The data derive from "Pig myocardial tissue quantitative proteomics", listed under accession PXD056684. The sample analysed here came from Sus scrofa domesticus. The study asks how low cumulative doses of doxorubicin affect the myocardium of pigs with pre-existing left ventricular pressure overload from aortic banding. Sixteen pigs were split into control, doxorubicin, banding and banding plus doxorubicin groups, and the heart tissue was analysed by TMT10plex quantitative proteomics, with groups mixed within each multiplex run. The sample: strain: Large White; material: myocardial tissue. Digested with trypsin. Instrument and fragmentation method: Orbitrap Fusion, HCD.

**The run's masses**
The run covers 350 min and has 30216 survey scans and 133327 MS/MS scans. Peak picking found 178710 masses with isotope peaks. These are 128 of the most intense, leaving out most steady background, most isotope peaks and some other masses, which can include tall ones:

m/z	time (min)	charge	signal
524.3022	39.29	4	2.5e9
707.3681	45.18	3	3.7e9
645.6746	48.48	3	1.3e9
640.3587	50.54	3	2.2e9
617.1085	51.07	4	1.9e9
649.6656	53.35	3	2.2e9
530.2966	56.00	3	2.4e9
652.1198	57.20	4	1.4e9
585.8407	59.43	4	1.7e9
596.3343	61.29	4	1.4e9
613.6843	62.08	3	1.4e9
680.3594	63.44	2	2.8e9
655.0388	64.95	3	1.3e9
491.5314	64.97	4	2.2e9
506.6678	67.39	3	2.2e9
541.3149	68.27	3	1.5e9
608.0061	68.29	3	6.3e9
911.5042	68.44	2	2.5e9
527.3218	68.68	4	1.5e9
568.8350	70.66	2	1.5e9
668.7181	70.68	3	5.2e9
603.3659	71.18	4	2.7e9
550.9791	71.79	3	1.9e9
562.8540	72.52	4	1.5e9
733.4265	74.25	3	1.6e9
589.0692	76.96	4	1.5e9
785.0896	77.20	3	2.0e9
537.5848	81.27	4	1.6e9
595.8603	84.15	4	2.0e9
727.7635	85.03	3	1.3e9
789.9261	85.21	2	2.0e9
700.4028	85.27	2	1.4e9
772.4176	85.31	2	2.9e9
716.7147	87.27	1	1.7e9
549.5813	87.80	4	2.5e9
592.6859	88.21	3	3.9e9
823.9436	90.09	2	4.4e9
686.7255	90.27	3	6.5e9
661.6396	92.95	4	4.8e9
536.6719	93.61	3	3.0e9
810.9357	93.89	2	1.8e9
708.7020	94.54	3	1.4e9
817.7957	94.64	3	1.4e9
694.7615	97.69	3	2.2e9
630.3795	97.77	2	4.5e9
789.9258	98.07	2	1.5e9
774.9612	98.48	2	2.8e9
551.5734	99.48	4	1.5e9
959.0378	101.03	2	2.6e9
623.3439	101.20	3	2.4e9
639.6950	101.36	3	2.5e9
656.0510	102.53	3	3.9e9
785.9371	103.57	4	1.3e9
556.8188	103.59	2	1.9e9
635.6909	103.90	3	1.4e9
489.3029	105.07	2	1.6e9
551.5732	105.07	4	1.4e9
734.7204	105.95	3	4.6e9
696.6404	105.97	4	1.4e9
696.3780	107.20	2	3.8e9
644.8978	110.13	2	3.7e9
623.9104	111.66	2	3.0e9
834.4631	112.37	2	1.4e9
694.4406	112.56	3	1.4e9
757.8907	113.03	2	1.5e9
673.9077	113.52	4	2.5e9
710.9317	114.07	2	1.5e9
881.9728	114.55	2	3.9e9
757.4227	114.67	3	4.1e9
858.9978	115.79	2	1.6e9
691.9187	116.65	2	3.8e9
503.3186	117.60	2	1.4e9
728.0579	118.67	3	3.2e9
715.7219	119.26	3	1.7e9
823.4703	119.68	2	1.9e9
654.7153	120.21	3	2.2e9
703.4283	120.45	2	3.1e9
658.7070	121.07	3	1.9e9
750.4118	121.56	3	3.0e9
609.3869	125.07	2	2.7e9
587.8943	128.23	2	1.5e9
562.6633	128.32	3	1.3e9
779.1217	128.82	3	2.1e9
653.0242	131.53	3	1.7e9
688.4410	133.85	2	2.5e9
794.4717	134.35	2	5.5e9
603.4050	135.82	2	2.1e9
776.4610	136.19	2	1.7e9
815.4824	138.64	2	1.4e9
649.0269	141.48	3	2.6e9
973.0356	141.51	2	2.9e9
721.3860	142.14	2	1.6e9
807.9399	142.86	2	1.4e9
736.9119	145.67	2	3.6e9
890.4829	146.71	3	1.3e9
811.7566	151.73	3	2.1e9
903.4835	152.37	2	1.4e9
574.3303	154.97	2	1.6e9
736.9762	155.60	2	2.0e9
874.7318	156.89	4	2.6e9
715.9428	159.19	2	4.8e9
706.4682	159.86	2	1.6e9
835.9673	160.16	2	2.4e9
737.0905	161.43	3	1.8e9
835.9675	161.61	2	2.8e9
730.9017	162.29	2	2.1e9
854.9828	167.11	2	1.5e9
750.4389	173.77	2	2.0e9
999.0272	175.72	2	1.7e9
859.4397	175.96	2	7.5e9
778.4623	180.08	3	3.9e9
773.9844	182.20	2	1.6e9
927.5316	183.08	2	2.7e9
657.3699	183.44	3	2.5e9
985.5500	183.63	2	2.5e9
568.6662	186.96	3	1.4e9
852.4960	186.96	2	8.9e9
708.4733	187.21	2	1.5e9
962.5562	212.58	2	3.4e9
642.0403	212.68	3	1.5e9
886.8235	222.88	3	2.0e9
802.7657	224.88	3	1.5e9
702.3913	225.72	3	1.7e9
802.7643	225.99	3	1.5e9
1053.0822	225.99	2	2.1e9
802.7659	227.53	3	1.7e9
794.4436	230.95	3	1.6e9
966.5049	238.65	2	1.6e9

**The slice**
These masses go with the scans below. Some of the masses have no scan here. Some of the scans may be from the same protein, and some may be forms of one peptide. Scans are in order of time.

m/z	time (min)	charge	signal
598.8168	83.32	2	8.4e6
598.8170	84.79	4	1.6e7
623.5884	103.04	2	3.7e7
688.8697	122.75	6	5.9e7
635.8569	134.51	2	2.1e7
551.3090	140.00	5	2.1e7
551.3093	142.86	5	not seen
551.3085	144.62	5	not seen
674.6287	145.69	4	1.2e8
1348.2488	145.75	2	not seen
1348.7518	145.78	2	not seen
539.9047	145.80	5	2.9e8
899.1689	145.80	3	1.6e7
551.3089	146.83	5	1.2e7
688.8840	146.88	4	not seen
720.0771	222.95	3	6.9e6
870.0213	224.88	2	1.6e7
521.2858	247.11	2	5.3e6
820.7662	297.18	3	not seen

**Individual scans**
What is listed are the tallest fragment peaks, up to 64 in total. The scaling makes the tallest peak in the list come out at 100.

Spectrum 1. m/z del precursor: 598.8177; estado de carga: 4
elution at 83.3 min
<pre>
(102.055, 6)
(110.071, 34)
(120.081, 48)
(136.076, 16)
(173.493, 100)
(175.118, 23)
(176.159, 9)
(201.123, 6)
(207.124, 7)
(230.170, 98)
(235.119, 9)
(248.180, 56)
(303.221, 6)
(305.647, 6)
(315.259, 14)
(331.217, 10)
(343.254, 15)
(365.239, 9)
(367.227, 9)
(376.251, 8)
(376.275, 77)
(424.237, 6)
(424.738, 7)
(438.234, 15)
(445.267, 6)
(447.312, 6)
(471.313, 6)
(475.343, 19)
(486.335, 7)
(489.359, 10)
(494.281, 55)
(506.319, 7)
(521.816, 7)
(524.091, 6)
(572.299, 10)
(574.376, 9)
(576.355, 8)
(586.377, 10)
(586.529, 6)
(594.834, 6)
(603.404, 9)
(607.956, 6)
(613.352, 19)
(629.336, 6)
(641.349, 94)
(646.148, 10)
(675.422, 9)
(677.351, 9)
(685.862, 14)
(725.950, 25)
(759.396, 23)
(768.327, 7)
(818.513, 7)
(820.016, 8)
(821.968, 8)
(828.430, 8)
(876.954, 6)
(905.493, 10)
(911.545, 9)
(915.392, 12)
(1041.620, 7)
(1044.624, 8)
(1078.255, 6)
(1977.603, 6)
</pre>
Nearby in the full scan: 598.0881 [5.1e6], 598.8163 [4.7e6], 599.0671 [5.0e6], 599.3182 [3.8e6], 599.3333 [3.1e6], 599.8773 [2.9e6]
Leading candidate: (+229.16)-TYFPHFNLSH(+57.02)GSDQVK(+229.16)
Posterior probability: 70%
Also possible: -
Identified fragments: 110.071 is Imm-H | 120.081 is Imm-F | 136.076 is Imm-Y | 201.123 is LS internal | 207.124 is PH-CO internal | 230.170 is whole tag | 235.119 is PH internal | 303.221 is a1 | 331.217 is b1 | 376.275 is y1 | 438.234 is b5²⁺ | 475.343 is y2 | 494.281 is b2 | 572.299 is y8²⁺ | 586.377 is y3-NH3 | 603.404 is y3 | 613.352 is a3 | 641.349 is b3 | 677.351 is y10-NH3²⁺ | 685.862 is y10²⁺ | 759.396 is y11²⁺

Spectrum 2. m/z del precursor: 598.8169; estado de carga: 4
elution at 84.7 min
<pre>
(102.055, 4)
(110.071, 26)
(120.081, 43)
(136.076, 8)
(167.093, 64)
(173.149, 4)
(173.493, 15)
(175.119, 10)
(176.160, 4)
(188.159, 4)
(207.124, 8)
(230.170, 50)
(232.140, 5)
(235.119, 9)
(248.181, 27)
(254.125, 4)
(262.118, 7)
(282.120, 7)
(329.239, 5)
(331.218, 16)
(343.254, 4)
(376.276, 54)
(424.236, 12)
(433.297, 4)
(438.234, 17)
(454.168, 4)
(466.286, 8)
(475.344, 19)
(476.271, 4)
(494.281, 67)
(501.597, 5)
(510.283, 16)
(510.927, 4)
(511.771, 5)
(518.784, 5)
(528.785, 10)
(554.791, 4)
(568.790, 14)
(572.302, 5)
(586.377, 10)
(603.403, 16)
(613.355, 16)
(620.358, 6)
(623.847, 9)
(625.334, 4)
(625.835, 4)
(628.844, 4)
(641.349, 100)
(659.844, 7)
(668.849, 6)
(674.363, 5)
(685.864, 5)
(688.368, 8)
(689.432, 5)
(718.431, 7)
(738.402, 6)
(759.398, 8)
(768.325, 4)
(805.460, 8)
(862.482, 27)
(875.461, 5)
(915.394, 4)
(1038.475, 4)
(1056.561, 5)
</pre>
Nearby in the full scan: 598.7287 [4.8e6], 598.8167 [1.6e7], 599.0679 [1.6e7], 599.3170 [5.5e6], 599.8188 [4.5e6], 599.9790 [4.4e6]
Leading candidate: (+229.16)-TYFPHFNLSH(+57.02)GSDQVK(+229.16)
Posterior probability: 90%
Also possible: -
Identified fragments: 110.071 is Imm-H | 120.081 is Imm-F | 136.076 is Imm-Y | 207.124 is PH-CO internal | 230.170 is whole tag | 235.119 is PH internal | 254.125 is SH(+57.02)-CO internal | 262.118 is FN internal | 282.120 is SH(+57.02) internal | 331.218 is b1 | 376.276 is y1 | 438.234 is b5²⁺ | 454.168 is H(+57.02)GSD internal | 466.286 is a2 | 475.344 is y2 | 476.271 is b2-H2O | 494.281 is b2 | 510.927 is b10³⁺ | 511.771 is b6²⁺ | 528.785 is y7²⁺ | 568.790 is b7²⁺ | 572.302 is y8²⁺ | 586.377 is y3-NH3 | 603.403 is y3 | 613.355 is a3 | 625.334 is b8²⁺ | 625.835 is b8²⁺ isotope | 628.844 is y9²⁺ | 641.349 is b3 | 659.844 is b9-H2O²⁺ | 668.849 is b9²⁺ | 685.864 is y10²⁺ | 718.431 is y4 | 738.402 is b4 | 759.398 is y11²⁺ | 805.460 is y5 | 862.482 is y6 | 875.461 is b5 | 1056.561 is y7

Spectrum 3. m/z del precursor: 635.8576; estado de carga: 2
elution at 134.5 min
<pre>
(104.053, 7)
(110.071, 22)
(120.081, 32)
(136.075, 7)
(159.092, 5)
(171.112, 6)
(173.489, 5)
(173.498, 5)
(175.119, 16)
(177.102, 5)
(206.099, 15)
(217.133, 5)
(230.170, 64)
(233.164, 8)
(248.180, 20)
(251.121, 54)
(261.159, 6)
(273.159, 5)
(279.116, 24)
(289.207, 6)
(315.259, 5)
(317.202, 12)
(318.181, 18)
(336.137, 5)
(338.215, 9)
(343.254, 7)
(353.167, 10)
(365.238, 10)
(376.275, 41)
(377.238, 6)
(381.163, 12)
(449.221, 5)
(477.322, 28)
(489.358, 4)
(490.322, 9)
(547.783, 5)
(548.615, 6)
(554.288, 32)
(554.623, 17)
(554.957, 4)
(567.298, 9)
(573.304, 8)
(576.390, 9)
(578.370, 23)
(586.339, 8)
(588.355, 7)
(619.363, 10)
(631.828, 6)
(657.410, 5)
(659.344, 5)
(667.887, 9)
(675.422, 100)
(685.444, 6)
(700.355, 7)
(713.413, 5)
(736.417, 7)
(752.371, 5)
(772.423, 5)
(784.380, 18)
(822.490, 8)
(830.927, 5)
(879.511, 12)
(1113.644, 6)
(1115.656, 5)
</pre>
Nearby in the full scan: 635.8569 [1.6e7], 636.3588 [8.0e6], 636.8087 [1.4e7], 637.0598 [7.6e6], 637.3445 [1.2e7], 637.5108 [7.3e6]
Leading candidate: MFLGFPTTK(+229.16)
Posterior probability: 99%
Also possible: -
Identified fragments: 104.053 is Imm-M | 120.081 is Imm-F | 171.112 is LG internal | 230.170 is whole tag | 233.164 is FL-CO internal | 251.121 is a2 | 261.159 is FL internal | 279.116 is b2 | 318.181 is FLG internal | 338.215 is y4²⁺ | 376.275 is y1 | 449.221 is b4 | 477.322 is y2 | 578.370 is y3 | 657.410 is y4-H2O | 675.422 is y4 | 822.490 is y5 | 879.511 is y6

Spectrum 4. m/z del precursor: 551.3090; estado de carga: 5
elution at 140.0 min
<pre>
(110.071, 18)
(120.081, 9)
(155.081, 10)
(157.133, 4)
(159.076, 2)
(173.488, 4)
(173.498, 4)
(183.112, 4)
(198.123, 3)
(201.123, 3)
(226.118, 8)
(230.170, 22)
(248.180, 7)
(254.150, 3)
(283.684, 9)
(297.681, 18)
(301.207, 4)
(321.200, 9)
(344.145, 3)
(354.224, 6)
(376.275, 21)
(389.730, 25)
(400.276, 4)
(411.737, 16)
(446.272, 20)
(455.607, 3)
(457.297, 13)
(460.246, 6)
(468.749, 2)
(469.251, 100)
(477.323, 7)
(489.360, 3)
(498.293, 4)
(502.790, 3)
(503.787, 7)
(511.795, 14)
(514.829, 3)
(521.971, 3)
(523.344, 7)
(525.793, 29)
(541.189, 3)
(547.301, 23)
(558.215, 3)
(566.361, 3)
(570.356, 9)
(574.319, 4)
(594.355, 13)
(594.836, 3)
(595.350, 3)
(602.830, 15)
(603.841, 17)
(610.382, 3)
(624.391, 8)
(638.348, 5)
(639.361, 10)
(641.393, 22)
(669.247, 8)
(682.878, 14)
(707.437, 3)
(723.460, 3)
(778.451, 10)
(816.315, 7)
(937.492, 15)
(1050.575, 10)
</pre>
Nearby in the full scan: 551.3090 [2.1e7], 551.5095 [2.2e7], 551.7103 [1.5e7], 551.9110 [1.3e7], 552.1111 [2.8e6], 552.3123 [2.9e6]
Leading candidate: (+229.16)-AVGHLDDLPGALSALSDLHAH(+57.02)K(+229.16)
Posterior probability: 90%
Also possible: -
Identified fragments: 110.071 is Imm-H | 155.081 is PG internal | 159.076 is SA internal | 183.112 is LS-H2O internal | 201.123 is LS internal | 226.118 is PGA internal | 230.170 is whole tag | 297.681 is b4²⁺ | 301.207 is b1 | 321.200 is y3²⁺ | 344.145 is LDD internal | 354.224 is b5²⁺ | 376.275 is y1 | 389.730 is y4²⁺ | 400.276 is b2 | 411.737 is b6²⁺ | 446.272 is y5²⁺ | 457.297 is b3 | 460.246 is b7-H2O²⁺ | 469.251 is b7²⁺ | 503.787 is y6²⁺ | 525.793 is b8²⁺ | 547.301 is y7²⁺ | 566.361 is a4 | 570.356 is y2 | 574.319 is b9²⁺ | 594.355 is b4 | 594.836 is y8-H2O²⁺ | 602.830 is b10²⁺ | 603.841 is y8²⁺ | 638.348 is b11²⁺ | 639.361 is y9²⁺ | 641.393 is y3 | 682.878 is y10²⁺ | 707.437 is b5 | 778.451 is y4 | 937.492 is b7 | 1050.575 is b8

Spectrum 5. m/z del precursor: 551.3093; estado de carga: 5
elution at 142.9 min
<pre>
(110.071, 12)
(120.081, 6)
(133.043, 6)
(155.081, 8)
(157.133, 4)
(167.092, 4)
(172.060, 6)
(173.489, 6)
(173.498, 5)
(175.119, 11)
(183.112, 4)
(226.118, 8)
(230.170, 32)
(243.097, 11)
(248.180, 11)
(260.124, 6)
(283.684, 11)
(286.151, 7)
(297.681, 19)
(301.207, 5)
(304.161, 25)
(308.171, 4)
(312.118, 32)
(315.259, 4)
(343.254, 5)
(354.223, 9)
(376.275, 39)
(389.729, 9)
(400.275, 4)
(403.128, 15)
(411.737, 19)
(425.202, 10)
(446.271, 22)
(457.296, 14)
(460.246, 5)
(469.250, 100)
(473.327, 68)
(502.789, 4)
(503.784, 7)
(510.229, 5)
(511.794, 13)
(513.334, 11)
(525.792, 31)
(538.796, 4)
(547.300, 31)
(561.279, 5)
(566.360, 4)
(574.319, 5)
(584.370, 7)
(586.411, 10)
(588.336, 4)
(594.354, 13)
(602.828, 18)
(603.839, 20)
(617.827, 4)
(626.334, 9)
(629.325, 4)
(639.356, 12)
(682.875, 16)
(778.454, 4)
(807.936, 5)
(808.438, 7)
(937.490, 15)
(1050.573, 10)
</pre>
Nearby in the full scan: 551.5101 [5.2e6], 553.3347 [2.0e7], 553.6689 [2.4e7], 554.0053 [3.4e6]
The same precursor as scan 4, but 3 min later. A modification may sit on another residue here, which would move the fragments between the two sites. Shared peaks include that scan's y4, y4²⁺, y5²⁺, y6²⁺, y7²⁺, y8²⁺, y9²⁺ and y10²⁺.
Leading candidate: (+229.16)-AVGHLDDLPGALSALSDLH(+57.02)AHK(+229.16)
Posterior probability: 90%
Also possible: -
Identified fragments: 110.071 is Imm-H | 155.081 is PG internal | 226.118 is PGA internal | 230.170 is whole tag | 297.681 is b4²⁺ | 301.207 is b1 | 308.171 is LH(+57.02) internal | 354.223 is b5²⁺ | 376.275 is y1 | 389.729 is y4²⁺ | 400.275 is b2 | 411.737 is b6²⁺ | 446.271 is y5²⁺ | 457.296 is b3 | 460.246 is b7-H2O²⁺ | 469.250 is b7²⁺ | 503.784 is y6²⁺ | 510.229 is SDLH(+57.02) internal | 513.334 is y2 | 525.792 is b8²⁺ | 547.300 is y7²⁺ | 566.360 is y3-H2O | 574.319 is b9²⁺ | 584.370 is y3 | 594.354 is b4 | 602.828 is b10²⁺ | 603.839 is y8²⁺ | 639.356 is y9²⁺ | 682.875 is y10²⁺ | 778.454 is y4 | 937.490 is b7 | 1050.573 is b8

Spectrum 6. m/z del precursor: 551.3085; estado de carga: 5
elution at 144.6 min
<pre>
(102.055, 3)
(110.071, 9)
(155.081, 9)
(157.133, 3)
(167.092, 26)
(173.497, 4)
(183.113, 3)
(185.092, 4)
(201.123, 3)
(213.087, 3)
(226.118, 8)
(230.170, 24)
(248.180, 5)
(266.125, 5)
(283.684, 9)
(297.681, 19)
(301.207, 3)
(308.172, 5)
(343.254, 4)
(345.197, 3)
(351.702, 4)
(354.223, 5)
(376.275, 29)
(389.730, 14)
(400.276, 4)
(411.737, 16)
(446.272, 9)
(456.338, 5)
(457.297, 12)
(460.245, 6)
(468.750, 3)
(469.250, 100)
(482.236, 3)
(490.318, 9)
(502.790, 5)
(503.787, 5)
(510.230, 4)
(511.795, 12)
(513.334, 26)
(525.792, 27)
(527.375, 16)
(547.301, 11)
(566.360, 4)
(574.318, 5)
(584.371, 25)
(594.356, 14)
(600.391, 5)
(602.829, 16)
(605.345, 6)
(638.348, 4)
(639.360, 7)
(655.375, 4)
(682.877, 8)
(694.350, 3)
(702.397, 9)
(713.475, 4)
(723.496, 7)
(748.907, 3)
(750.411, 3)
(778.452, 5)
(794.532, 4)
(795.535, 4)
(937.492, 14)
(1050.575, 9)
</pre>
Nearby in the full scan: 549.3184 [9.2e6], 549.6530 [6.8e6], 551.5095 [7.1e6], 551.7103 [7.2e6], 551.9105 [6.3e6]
Same precursor as scan 4, but 5 min later. A modification may sit on another residue here, which would move the fragments between the two sites. The peaks in common include scan 4's y1, y4, y4²⁺, y5²⁺, y6²⁺, y7²⁺, y9²⁺ and y10²⁺.
Leading candidate: (+229.16)-AVGHLDDLPGALSALSDLH(+57.02)AHK(+229.16)
Posterior probability: 90%
Also possible: -
Identified fragments: 110.071 is Imm-H | 155.081 is PG internal | 183.113 is LS-H2O internal | 201.123 is LS internal | 226.118 is PGA internal | 230.170 is whole tag | 266.125 is H(+57.02)A internal | 297.681 is b4²⁺ | 301.207 is b1 | 308.172 is LH(+57.02) internal | 354.223 is b5²⁺ | 376.275 is y1 | 389.730 is y4²⁺ | 400.276 is b2 | 411.737 is b6²⁺ | 446.272 is y5²⁺ | 457.297 is b3 | 460.245 is b7-H2O²⁺ | 469.250 is b7²⁺ | 503.787 is y6²⁺ | 510.230 is SDLH(+57.02) internal | 513.334 is y2 | 525.792 is b8²⁺ | 547.301 is y7²⁺ | 566.360 is y3-H2O | 574.318 is b9²⁺ | 584.371 is y3 | 594.356 is b4 | 602.829 is b10²⁺ | 638.348 is b11²⁺ | 639.360 is y9²⁺ | 682.877 is y10²⁺ | 778.452 is y4 | 937.492 is b7 | 1050.575 is b8

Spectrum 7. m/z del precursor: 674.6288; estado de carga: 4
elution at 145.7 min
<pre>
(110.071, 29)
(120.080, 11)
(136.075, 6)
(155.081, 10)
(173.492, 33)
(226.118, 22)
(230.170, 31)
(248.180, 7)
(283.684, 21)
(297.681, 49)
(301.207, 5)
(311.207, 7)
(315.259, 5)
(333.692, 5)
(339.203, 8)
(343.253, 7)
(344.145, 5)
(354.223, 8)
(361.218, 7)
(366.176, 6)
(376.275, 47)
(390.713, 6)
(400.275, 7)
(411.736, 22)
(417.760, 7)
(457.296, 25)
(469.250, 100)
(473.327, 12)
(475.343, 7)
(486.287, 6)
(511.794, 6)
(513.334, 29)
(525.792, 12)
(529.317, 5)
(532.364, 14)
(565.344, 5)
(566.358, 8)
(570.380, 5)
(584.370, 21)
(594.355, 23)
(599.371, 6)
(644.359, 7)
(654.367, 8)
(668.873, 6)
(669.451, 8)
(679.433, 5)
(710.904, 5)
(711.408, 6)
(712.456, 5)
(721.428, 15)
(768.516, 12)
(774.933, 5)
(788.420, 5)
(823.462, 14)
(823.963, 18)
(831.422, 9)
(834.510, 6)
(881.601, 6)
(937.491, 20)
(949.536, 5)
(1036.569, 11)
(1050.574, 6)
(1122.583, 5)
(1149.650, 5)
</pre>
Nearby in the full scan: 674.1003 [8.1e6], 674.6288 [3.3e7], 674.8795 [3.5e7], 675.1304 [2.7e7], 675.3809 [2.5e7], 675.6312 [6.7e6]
Against scan 6, the neutral mass is about 57.02 Da lighter. Recurring here: that scan's b6²⁺, b7, b7²⁺, b8, b8²⁺, y1, y2 and y3. Shifted by that mass, divided by the ion's charge: scan 6's y4 to 721.428, y4²⁺ to 361.218, y5²⁺ to 417.760, y10²⁺ to 654.367.
Leading candidate: (+229.16)-AVGHLDDLPGALSALSDLHAHK(+229.16)
Posterior probability: 99%
Also possible: -
Identified fragments: 110.071 is Imm-H | 155.081 is PG internal | 226.118 is PGA internal | 230.170 is whole tag | 297.681 is b4²⁺ | 301.207 is b1 | 339.203 is LPGA internal | 344.145 is LDD internal | 354.223 is b5²⁺ | 361.218 is y4²⁺ | 366.176 is HLD internal | 376.275 is y1 | 400.275 is b2 | 411.736 is b6²⁺ | 417.760 is y5²⁺ | 457.296 is b3 | 469.250 is b7²⁺ | 513.334 is y2 | 525.792 is b8²⁺ | 566.358 is y3-H2O | 584.370 is y3 | 594.355 is b4 | 654.367 is y10²⁺ | 710.904 is y11²⁺ | 711.408 is y11²⁺ isotope | 721.428 is y4 | 774.933 is y13²⁺ | 823.462 is y14²⁺ | 823.963 is y14²⁺ isotope | 834.510 is y5 | 937.491 is b7 | 949.536 is y6 | 1036.569 is y7 | 1050.574 is b8 | 1149.650 is y8

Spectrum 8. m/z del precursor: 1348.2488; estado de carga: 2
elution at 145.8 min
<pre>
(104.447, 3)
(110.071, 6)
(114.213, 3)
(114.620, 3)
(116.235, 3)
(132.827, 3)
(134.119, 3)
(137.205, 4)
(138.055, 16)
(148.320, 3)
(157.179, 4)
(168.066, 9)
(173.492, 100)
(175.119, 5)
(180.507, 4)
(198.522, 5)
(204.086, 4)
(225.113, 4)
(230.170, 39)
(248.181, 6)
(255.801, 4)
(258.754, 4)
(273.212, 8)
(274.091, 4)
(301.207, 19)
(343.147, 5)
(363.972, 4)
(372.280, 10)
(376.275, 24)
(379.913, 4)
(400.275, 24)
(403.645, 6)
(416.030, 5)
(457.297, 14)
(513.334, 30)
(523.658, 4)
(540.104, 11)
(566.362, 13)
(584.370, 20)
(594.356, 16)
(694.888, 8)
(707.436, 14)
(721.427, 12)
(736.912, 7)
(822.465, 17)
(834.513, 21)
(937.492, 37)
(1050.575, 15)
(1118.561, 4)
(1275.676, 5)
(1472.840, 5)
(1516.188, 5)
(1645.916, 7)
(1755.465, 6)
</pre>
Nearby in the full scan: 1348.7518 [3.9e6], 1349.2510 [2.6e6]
The same neutral mass as scan 7, at another charge and at about the same time. The peaks in common include that scan's b4, b7, b8, y1, y2, y3, y4 and y5.
Leading candidate: (+229.16)-AVGHLDDLPGALSALSDLHAHK(+229.16)
Posterior probability: 99%
Also possible: -
Identified fragments: 110.071 is Imm-H | 230.170 is whole tag | 273.212 is a1 | 301.207 is b1 | 372.280 is a2 | 376.275 is y1 | 400.275 is b2 | 457.297 is b3 | 513.334 is y2 | 566.362 is y3-H2O | 584.370 is y3 | 594.356 is b4 | 694.888 is b12²⁺ | 707.436 is b5 | 721.427 is y4 | 822.465 is b6 | 834.513 is y5 | 937.492 is b7 | 1050.575 is b8 | 1275.676 is b11 | 1645.916 is y14

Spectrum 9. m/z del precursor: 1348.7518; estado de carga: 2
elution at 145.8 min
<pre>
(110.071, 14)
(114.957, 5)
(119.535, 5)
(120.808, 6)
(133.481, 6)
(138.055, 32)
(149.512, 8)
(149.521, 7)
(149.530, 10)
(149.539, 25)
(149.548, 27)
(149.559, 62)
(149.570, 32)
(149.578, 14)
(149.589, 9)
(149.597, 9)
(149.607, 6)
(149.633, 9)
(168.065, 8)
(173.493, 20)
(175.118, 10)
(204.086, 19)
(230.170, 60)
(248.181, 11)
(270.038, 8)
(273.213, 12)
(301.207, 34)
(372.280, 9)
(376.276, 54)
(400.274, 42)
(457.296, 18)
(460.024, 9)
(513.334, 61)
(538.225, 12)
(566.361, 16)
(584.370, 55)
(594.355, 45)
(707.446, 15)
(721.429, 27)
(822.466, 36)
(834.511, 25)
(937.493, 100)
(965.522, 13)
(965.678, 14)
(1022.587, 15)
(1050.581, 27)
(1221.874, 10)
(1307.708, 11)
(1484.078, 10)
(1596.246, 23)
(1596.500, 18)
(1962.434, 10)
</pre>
Leading candidate: (+229.16)-AVGHLDDLPGALSALSDLHAHK(+229.16) with an M+1 precursor
Posterior probability: 99%
Also possible: -
Identified fragments: 110.071 is Imm-H | 230.170 is whole tag | 273.213 is a1 | 301.207 is b1 | 372.280 is a2 | 376.276 is y1 | 400.274 is b2 | 457.296 is b3 | 513.334 is y2 | 566.361 is y3-H2O | 584.370 is y3 | 594.355 is b4 | 707.446 is b5 | 721.429 is y4 | 822.466 is b6 | 834.511 is y5 | 937.493 is b7 | 1022.587 is a8 | 1050.581 is b8

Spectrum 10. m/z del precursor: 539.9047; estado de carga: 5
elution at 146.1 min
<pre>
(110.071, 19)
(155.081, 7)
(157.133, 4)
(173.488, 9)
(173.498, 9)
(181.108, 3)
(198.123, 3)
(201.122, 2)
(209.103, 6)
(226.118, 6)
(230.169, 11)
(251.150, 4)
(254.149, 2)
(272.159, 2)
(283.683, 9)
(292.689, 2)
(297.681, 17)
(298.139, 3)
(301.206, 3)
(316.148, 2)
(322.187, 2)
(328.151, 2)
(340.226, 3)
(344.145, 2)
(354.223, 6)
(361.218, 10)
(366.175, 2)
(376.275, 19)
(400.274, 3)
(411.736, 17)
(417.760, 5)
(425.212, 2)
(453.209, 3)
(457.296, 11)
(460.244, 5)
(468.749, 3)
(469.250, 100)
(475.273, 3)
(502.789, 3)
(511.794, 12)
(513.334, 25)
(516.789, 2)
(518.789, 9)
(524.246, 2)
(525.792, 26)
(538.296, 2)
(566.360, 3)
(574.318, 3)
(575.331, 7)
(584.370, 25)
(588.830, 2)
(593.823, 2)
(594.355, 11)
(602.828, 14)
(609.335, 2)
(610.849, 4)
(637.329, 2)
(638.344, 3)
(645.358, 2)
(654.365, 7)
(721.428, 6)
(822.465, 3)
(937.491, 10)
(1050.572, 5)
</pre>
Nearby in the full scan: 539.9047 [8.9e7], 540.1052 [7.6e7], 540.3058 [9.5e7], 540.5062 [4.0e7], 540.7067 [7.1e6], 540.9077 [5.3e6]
The same neutral mass as scan 7, at another charge and at about the same time. Recurring here: that scan's b8²⁺, y1, y2, y3, y4, y4²⁺, y5²⁺ and y10²⁺.
Leading candidate: (+229.16)-AVGHLDDLPGALSALSDLHAHK(+229.16)
Posterior probability: 99%
Also possible: -
Identified fragments: 110.071 is Imm-H | 155.081 is PG internal | 181.108 is HA-CO internal | 201.122 is LS internal | 209.103 is HA internal | 226.118 is PGA internal | 230.169 is whole tag | 251.150 is HL internal | 254.149 is ALS-H2O internal | 272.159 is ALS internal | 292.689 is y3²⁺ | 297.681 is b4²⁺ | 298.139 is LSD-H2O internal | 301.206 is b1 | 316.148 is LSD internal | 322.187 is LHA internal | 344.145 is LDD internal | 354.223 is b5²⁺ | 361.218 is y4²⁺ | 366.175 is HLD internal | 376.275 is y1 | 400.274 is b2 | 411.736 is b6²⁺ | 417.760 is y5²⁺ | 453.209 is SDLH internal | 457.296 is b3 | 460.244 is b7-H2O²⁺ | 469.250 is b7²⁺ | 475.273 is y6²⁺ | 513.334 is y2 | 516.789 is b8-H2O²⁺ | 518.789 is y7²⁺ | 525.792 is b8²⁺ | 566.360 is y3-H2O | 574.318 is b9²⁺ | 575.331 is y8²⁺ | 584.370 is y3 | 593.823 is b10-H2O²⁺ | 594.355 is b4 | 602.828 is b10²⁺ | 610.849 is y9²⁺ | 638.344 is b11²⁺ | 645.358 is y10-H2O²⁺ | 654.365 is y10²⁺ | 721.428 is y4 | 822.465 is b6 | 937.491 is b7 | 1050.572 is b8

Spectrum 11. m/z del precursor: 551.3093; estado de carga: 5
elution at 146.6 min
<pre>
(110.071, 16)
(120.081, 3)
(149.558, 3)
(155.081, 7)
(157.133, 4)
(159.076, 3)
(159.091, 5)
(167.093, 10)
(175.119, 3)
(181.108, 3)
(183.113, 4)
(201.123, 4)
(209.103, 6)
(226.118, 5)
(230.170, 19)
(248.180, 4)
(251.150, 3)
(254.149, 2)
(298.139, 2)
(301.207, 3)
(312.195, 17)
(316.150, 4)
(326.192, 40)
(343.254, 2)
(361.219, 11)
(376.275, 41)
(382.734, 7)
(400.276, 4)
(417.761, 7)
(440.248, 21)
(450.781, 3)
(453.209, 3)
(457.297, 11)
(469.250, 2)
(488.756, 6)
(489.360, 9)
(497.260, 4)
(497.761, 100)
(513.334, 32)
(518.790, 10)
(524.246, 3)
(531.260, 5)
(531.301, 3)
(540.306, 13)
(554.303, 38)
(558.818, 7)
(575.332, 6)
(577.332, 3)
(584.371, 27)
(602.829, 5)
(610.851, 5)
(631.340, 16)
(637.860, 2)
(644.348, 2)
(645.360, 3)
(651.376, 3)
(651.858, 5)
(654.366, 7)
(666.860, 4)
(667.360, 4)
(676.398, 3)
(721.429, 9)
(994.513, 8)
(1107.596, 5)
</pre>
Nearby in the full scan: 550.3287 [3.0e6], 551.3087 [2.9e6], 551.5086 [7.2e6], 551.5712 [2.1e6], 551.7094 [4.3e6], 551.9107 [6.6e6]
Same precursor as scan 5, but 4 min later. A modification may sit on another residue here, which would move the fragments between the two sites. Shared peaks include that scan's b1, b2, b3, y1, y2 and y3.
Leading candidate: (+229.16)-AVGH(+57.02)LDDLPGALSALSDLHAHK(+229.16)
Posterior probability: 90%
Also possible: -
Identified fragments: 110.071 is Imm-H | 155.081 is PG internal | 159.076 is SA internal | 181.108 is HA-CO internal | 183.113 is LS-H2O internal | 201.123 is LS internal | 209.103 is HA internal | 226.118 is PGA internal | 230.170 is whole tag | 251.150 is LH internal | 298.139 is LSD-H2O internal | 301.207 is b1 | 316.150 is LSD internal | 326.192 is b4²⁺ | 361.219 is y4²⁺ | 376.275 is y1 | 382.734 is b5²⁺ | 400.276 is b2 | 417.761 is y5²⁺ | 440.248 is b6²⁺ | 453.209 is SDLH internal | 457.297 is b3 | 488.756 is b7-H2O²⁺ | 497.761 is b7²⁺ | 513.334 is y2 | 518.790 is y7²⁺ | 554.303 is b8²⁺ | 575.332 is y8²⁺ | 584.371 is y3 | 602.829 is b9²⁺ | 610.851 is y9²⁺ | 631.340 is b10²⁺ | 645.360 is y10-H2O²⁺ | 651.376 is b4 | 654.366 is y10²⁺ | 666.860 is b11²⁺ | 667.360 is b11²⁺ isotope | 721.429 is y4 | 994.513 is b7 | 1107.596 is b8

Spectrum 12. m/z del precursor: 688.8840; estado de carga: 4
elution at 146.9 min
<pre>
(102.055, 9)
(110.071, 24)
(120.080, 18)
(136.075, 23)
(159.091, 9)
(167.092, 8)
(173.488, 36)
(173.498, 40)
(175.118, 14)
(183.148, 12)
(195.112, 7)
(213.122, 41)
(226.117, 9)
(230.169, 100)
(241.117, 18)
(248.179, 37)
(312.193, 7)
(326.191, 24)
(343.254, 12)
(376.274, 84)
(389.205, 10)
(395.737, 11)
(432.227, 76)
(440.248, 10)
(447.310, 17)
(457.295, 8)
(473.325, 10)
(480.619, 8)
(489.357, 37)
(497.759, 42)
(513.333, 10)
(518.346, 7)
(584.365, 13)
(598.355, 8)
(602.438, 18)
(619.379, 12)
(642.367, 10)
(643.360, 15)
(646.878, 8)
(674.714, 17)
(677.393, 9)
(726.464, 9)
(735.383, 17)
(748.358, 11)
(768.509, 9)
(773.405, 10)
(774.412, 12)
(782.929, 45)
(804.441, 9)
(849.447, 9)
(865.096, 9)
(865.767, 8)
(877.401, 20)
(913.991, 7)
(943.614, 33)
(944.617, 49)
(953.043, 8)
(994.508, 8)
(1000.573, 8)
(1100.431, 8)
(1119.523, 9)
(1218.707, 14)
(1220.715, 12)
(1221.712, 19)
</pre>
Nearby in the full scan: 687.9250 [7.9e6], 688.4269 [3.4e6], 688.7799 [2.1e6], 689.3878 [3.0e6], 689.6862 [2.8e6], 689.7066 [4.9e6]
Leading candidate: (+229.16)-AVGH(+57.02)LDDLPGALSALSDLHAHK(+229.16)
Posterior probability: 40%
Also possible: -
Identified fragments: 110.071 is Imm-H | 230.169 is whole tag | 326.191 is b4²⁺ | 376.274 is y1 | 440.248 is b6²⁺ | 457.295 is b3 | 497.759 is b7²⁺ | 513.333 is y2 | 584.365 is y3 | 994.508 is b7

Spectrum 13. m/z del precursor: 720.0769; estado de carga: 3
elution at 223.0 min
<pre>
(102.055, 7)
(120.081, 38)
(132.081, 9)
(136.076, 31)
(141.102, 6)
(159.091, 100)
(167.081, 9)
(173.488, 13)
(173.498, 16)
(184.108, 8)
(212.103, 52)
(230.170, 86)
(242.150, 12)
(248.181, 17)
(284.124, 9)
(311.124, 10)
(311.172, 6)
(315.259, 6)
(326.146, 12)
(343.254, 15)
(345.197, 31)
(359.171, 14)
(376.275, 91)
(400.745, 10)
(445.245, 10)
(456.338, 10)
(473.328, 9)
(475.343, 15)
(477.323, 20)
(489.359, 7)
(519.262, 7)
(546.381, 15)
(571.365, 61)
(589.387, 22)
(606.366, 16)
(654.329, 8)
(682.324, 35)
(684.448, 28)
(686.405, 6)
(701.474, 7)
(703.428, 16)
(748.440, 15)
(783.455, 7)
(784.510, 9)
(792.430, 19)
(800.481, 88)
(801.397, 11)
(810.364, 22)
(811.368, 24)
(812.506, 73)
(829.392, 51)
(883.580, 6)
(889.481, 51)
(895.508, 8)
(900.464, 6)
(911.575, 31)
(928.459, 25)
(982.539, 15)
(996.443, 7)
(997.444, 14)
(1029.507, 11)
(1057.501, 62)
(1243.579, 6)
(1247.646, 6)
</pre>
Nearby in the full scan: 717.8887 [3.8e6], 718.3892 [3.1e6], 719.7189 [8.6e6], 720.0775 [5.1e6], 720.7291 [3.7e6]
Leading candidate: (+229.16)-LLDIQVPNFPADETK(+229.16)
Posterior probability: 99%
Also possible: -
Identified fragments: 102.055 is Imm-E | 120.081 is Imm-F | 230.170 is whole tag | 284.124 is PAD internal | 311.172 is VPN internal | 315.259 is a1 | 343.254 is b1 | 359.171 is PNF internal | 376.275 is y1 | 445.245 is y6²⁺ | 456.338 is b2 | 477.323 is y2 | 571.365 is b3 | 606.366 is y3 | 684.448 is b4 | 784.510 is a5 | 792.430 is y5 | 812.506 is b5 | 883.580 is a6 | 889.481 is y6 | 911.575 is b6 | 1247.646 is y9

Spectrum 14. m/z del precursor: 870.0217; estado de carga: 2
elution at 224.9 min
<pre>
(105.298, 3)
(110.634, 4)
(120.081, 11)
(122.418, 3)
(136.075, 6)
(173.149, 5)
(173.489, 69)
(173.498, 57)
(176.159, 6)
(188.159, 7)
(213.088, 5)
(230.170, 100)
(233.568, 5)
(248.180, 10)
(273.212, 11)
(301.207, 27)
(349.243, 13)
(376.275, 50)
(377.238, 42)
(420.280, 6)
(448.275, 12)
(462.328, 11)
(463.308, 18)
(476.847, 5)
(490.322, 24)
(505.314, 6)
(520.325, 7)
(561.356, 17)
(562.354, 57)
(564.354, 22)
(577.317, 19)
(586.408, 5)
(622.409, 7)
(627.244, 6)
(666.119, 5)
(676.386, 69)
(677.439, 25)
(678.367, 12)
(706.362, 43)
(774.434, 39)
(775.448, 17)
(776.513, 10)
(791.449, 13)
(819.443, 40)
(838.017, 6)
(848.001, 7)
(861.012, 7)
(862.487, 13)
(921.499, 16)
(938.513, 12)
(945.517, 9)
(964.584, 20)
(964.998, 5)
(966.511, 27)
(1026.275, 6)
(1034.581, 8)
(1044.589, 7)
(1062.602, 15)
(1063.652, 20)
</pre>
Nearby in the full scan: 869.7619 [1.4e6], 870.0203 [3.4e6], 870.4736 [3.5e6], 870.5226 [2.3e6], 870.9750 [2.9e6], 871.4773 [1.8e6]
Leading candidate: (+229.16)-FLAN(+0.98)VSTVLTSK(+229.16)
Posterior probability: 99%
Also possible: -
Identified fragments: 120.081 is Imm-F | 230.170 is whole tag | 349.243 is a1 | 376.275 is y1 | 377.238 is b1 | 462.328 is a2 | 463.308 is y2 | 490.322 is b2 | 561.356 is b3 | 564.354 is y3 | 676.386 is b4 | 677.439 is y4 | 775.448 is b5 | 776.513 is y5 | 861.012 is precursor-H2O²⁺ | 862.487 is b6 | 945.517 is b7-H2O | 964.584 is y7 | 1044.589 is b8-H2O | 1062.602 is b8 | 1063.652 is y8

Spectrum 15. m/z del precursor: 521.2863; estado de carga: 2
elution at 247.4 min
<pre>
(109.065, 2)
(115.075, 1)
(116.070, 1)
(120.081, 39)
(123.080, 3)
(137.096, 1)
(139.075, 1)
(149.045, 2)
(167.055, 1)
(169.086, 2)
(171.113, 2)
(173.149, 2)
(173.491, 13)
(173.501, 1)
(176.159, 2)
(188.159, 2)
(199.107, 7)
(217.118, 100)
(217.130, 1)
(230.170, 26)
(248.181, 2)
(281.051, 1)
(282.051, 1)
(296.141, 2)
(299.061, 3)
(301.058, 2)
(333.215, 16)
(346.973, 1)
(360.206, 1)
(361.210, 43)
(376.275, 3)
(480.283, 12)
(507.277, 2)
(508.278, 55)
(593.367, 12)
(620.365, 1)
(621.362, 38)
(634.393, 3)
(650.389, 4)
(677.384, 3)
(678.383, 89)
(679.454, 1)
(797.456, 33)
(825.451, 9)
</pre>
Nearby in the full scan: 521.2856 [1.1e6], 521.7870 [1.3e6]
Leading candidate: (+229.16)-MFLGFPT
Posterior probability: 90%
Also possible: -
Identified fragments: 120.081 is Imm-F | 171.113 is LG internal | 199.107 is y2-H2O | 217.118 is y2 | 230.170 is whole tag | 333.215 is a1 | 361.210 is b1 | 480.283 is a2 | 508.278 is b2 | 593.367 is a3 | 621.362 is b3 | 650.389 is a4 | 678.383 is b4 | 797.456 is a5 | 825.451 is b5

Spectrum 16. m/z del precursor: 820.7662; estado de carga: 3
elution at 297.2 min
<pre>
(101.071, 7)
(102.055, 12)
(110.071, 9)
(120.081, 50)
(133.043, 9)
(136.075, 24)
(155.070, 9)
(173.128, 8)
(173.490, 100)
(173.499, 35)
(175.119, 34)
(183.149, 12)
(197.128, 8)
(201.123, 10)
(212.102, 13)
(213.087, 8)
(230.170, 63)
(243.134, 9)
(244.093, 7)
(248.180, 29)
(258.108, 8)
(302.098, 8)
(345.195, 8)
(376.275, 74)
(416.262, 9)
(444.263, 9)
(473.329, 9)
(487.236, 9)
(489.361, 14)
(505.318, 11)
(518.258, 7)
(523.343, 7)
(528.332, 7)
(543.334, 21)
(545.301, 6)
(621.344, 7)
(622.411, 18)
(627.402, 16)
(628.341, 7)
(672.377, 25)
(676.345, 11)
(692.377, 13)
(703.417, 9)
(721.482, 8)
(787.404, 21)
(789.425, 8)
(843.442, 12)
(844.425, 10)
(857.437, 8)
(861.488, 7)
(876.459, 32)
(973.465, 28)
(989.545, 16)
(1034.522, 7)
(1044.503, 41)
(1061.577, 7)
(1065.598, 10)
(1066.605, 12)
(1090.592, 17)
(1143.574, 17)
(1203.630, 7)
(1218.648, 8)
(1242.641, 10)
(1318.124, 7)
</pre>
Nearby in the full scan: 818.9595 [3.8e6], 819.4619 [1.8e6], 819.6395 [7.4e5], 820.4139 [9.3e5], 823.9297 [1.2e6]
Leading candidate: (+229.16)-DVVEN(+0.98)GEAVVQTLSLMEQLR
Posterior probability: 99%
Also possible: -
Identified fragments: 101.071 is Imm-Q | 102.055 is Imm-E | 175.119 is y1 | 230.170 is whole tag | 258.108 is GEA internal | 302.098 is EN(+0.98)G internal | 345.195 is b1 | 416.262 is y3 | 444.263 is b2 | 543.334 is b3 | 545.301 is y4 | 672.377 is b4 | 676.345 is y5 | 787.404 is b5 | 789.425 is y6 | 844.425 is b6 | 876.459 is y7 | 973.465 is b7 | 989.545 is y8 | 1044.503 is b8 | 1090.592 is y9 | 1143.574 is b9 | 1218.648 is y10 | 1242.641 is b10

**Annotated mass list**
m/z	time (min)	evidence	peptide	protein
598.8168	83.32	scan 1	(+229.16)-TYFPHFNLSH(+57.02)GSDQVK(+229.16) (uncertain)	HBA (or a close relative), if the peptide is right
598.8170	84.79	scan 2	(+229.16)-TYFPHFNLSH(+57.02)GSDQVK(+229.16)	HBA (or a close relative)
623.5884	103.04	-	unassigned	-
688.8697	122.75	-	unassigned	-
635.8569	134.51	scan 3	MFLGFPTTK(+229.16)	HBA (or a close relative)
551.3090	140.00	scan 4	(+229.16)-AVGHLDDLPGALSALSDLHAH(+57.02)K(+229.16)	HBA (or a close relative)
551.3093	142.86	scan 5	(+229.16)-AVGHLDDLPGALSALSDLH(+57.02)AHK(+229.16)	HBA (or a close relative)
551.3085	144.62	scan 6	(+229.16)-AVGHLDDLPGALSALSDLH(+57.02)AHK(+229.16)	HBA (or a close relative)
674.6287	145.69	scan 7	(+229.16)-AVGHLDDLPGALSALSDLHAHK(+229.16)	HBA (or a close relative)
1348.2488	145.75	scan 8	(+229.16)-AVGHLDDLPGALSALSDLHAHK(+229.16)	HBA (or a close relative)
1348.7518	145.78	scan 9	(+229.16)-AVGHLDDLPGALSALSDLHAHK(+229.16) with an M+1 precursor	HBA (or a close relative)
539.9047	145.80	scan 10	(+229.16)-AVGHLDDLPGALSALSDLHAHK(+229.16)	HBA (or a close relative)
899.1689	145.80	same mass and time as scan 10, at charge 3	(+229.16)-AVGHLDDLPGALSALSDLHAHK(+229.16)	HBA (or a close relative)
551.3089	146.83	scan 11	(+229.16)-AVGH(+57.02)LDDLPGALSALSDLHAHK(+229.16)	HBA (or a close relative)
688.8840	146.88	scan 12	(+229.16)-AVGH(+57.02)LDDLPGALSALSDLHAHK(+229.16) (only a guess)	HBA (or a close relative), if the peptide is right
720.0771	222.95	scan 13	(+229.16)-LLDIQVPNFPADETK(+229.16)	QARS1
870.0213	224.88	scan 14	(+229.16)-FLAN(+0.98)VSTVLTSK(+229.16)	HBA (or a close relative)
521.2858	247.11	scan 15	(+229.16)-MFLGFPT	HBA (or a close relative)
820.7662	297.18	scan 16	(+229.16)-DVVEN(+0.98)GEAVVQTLSLMEQLR	QARS1

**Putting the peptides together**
- Scans 2, 3, 4, 5, 6, 7, 8, 9, 10, 11, 14 and 15: 5 peptides of Hemoglobin subunit alpha (HBA, P01965). These scans cover residues 32-56, 69-90 and 128-139 of its 141 residues. Scans 1 and 12 may belong here too.
- Scans 13 and 16: 2 peptides of Glutamine--tRNA ligase (QARS1, A0A8D1LML5). These scans cover residues 206-225 and 587-601 of its 775 residues.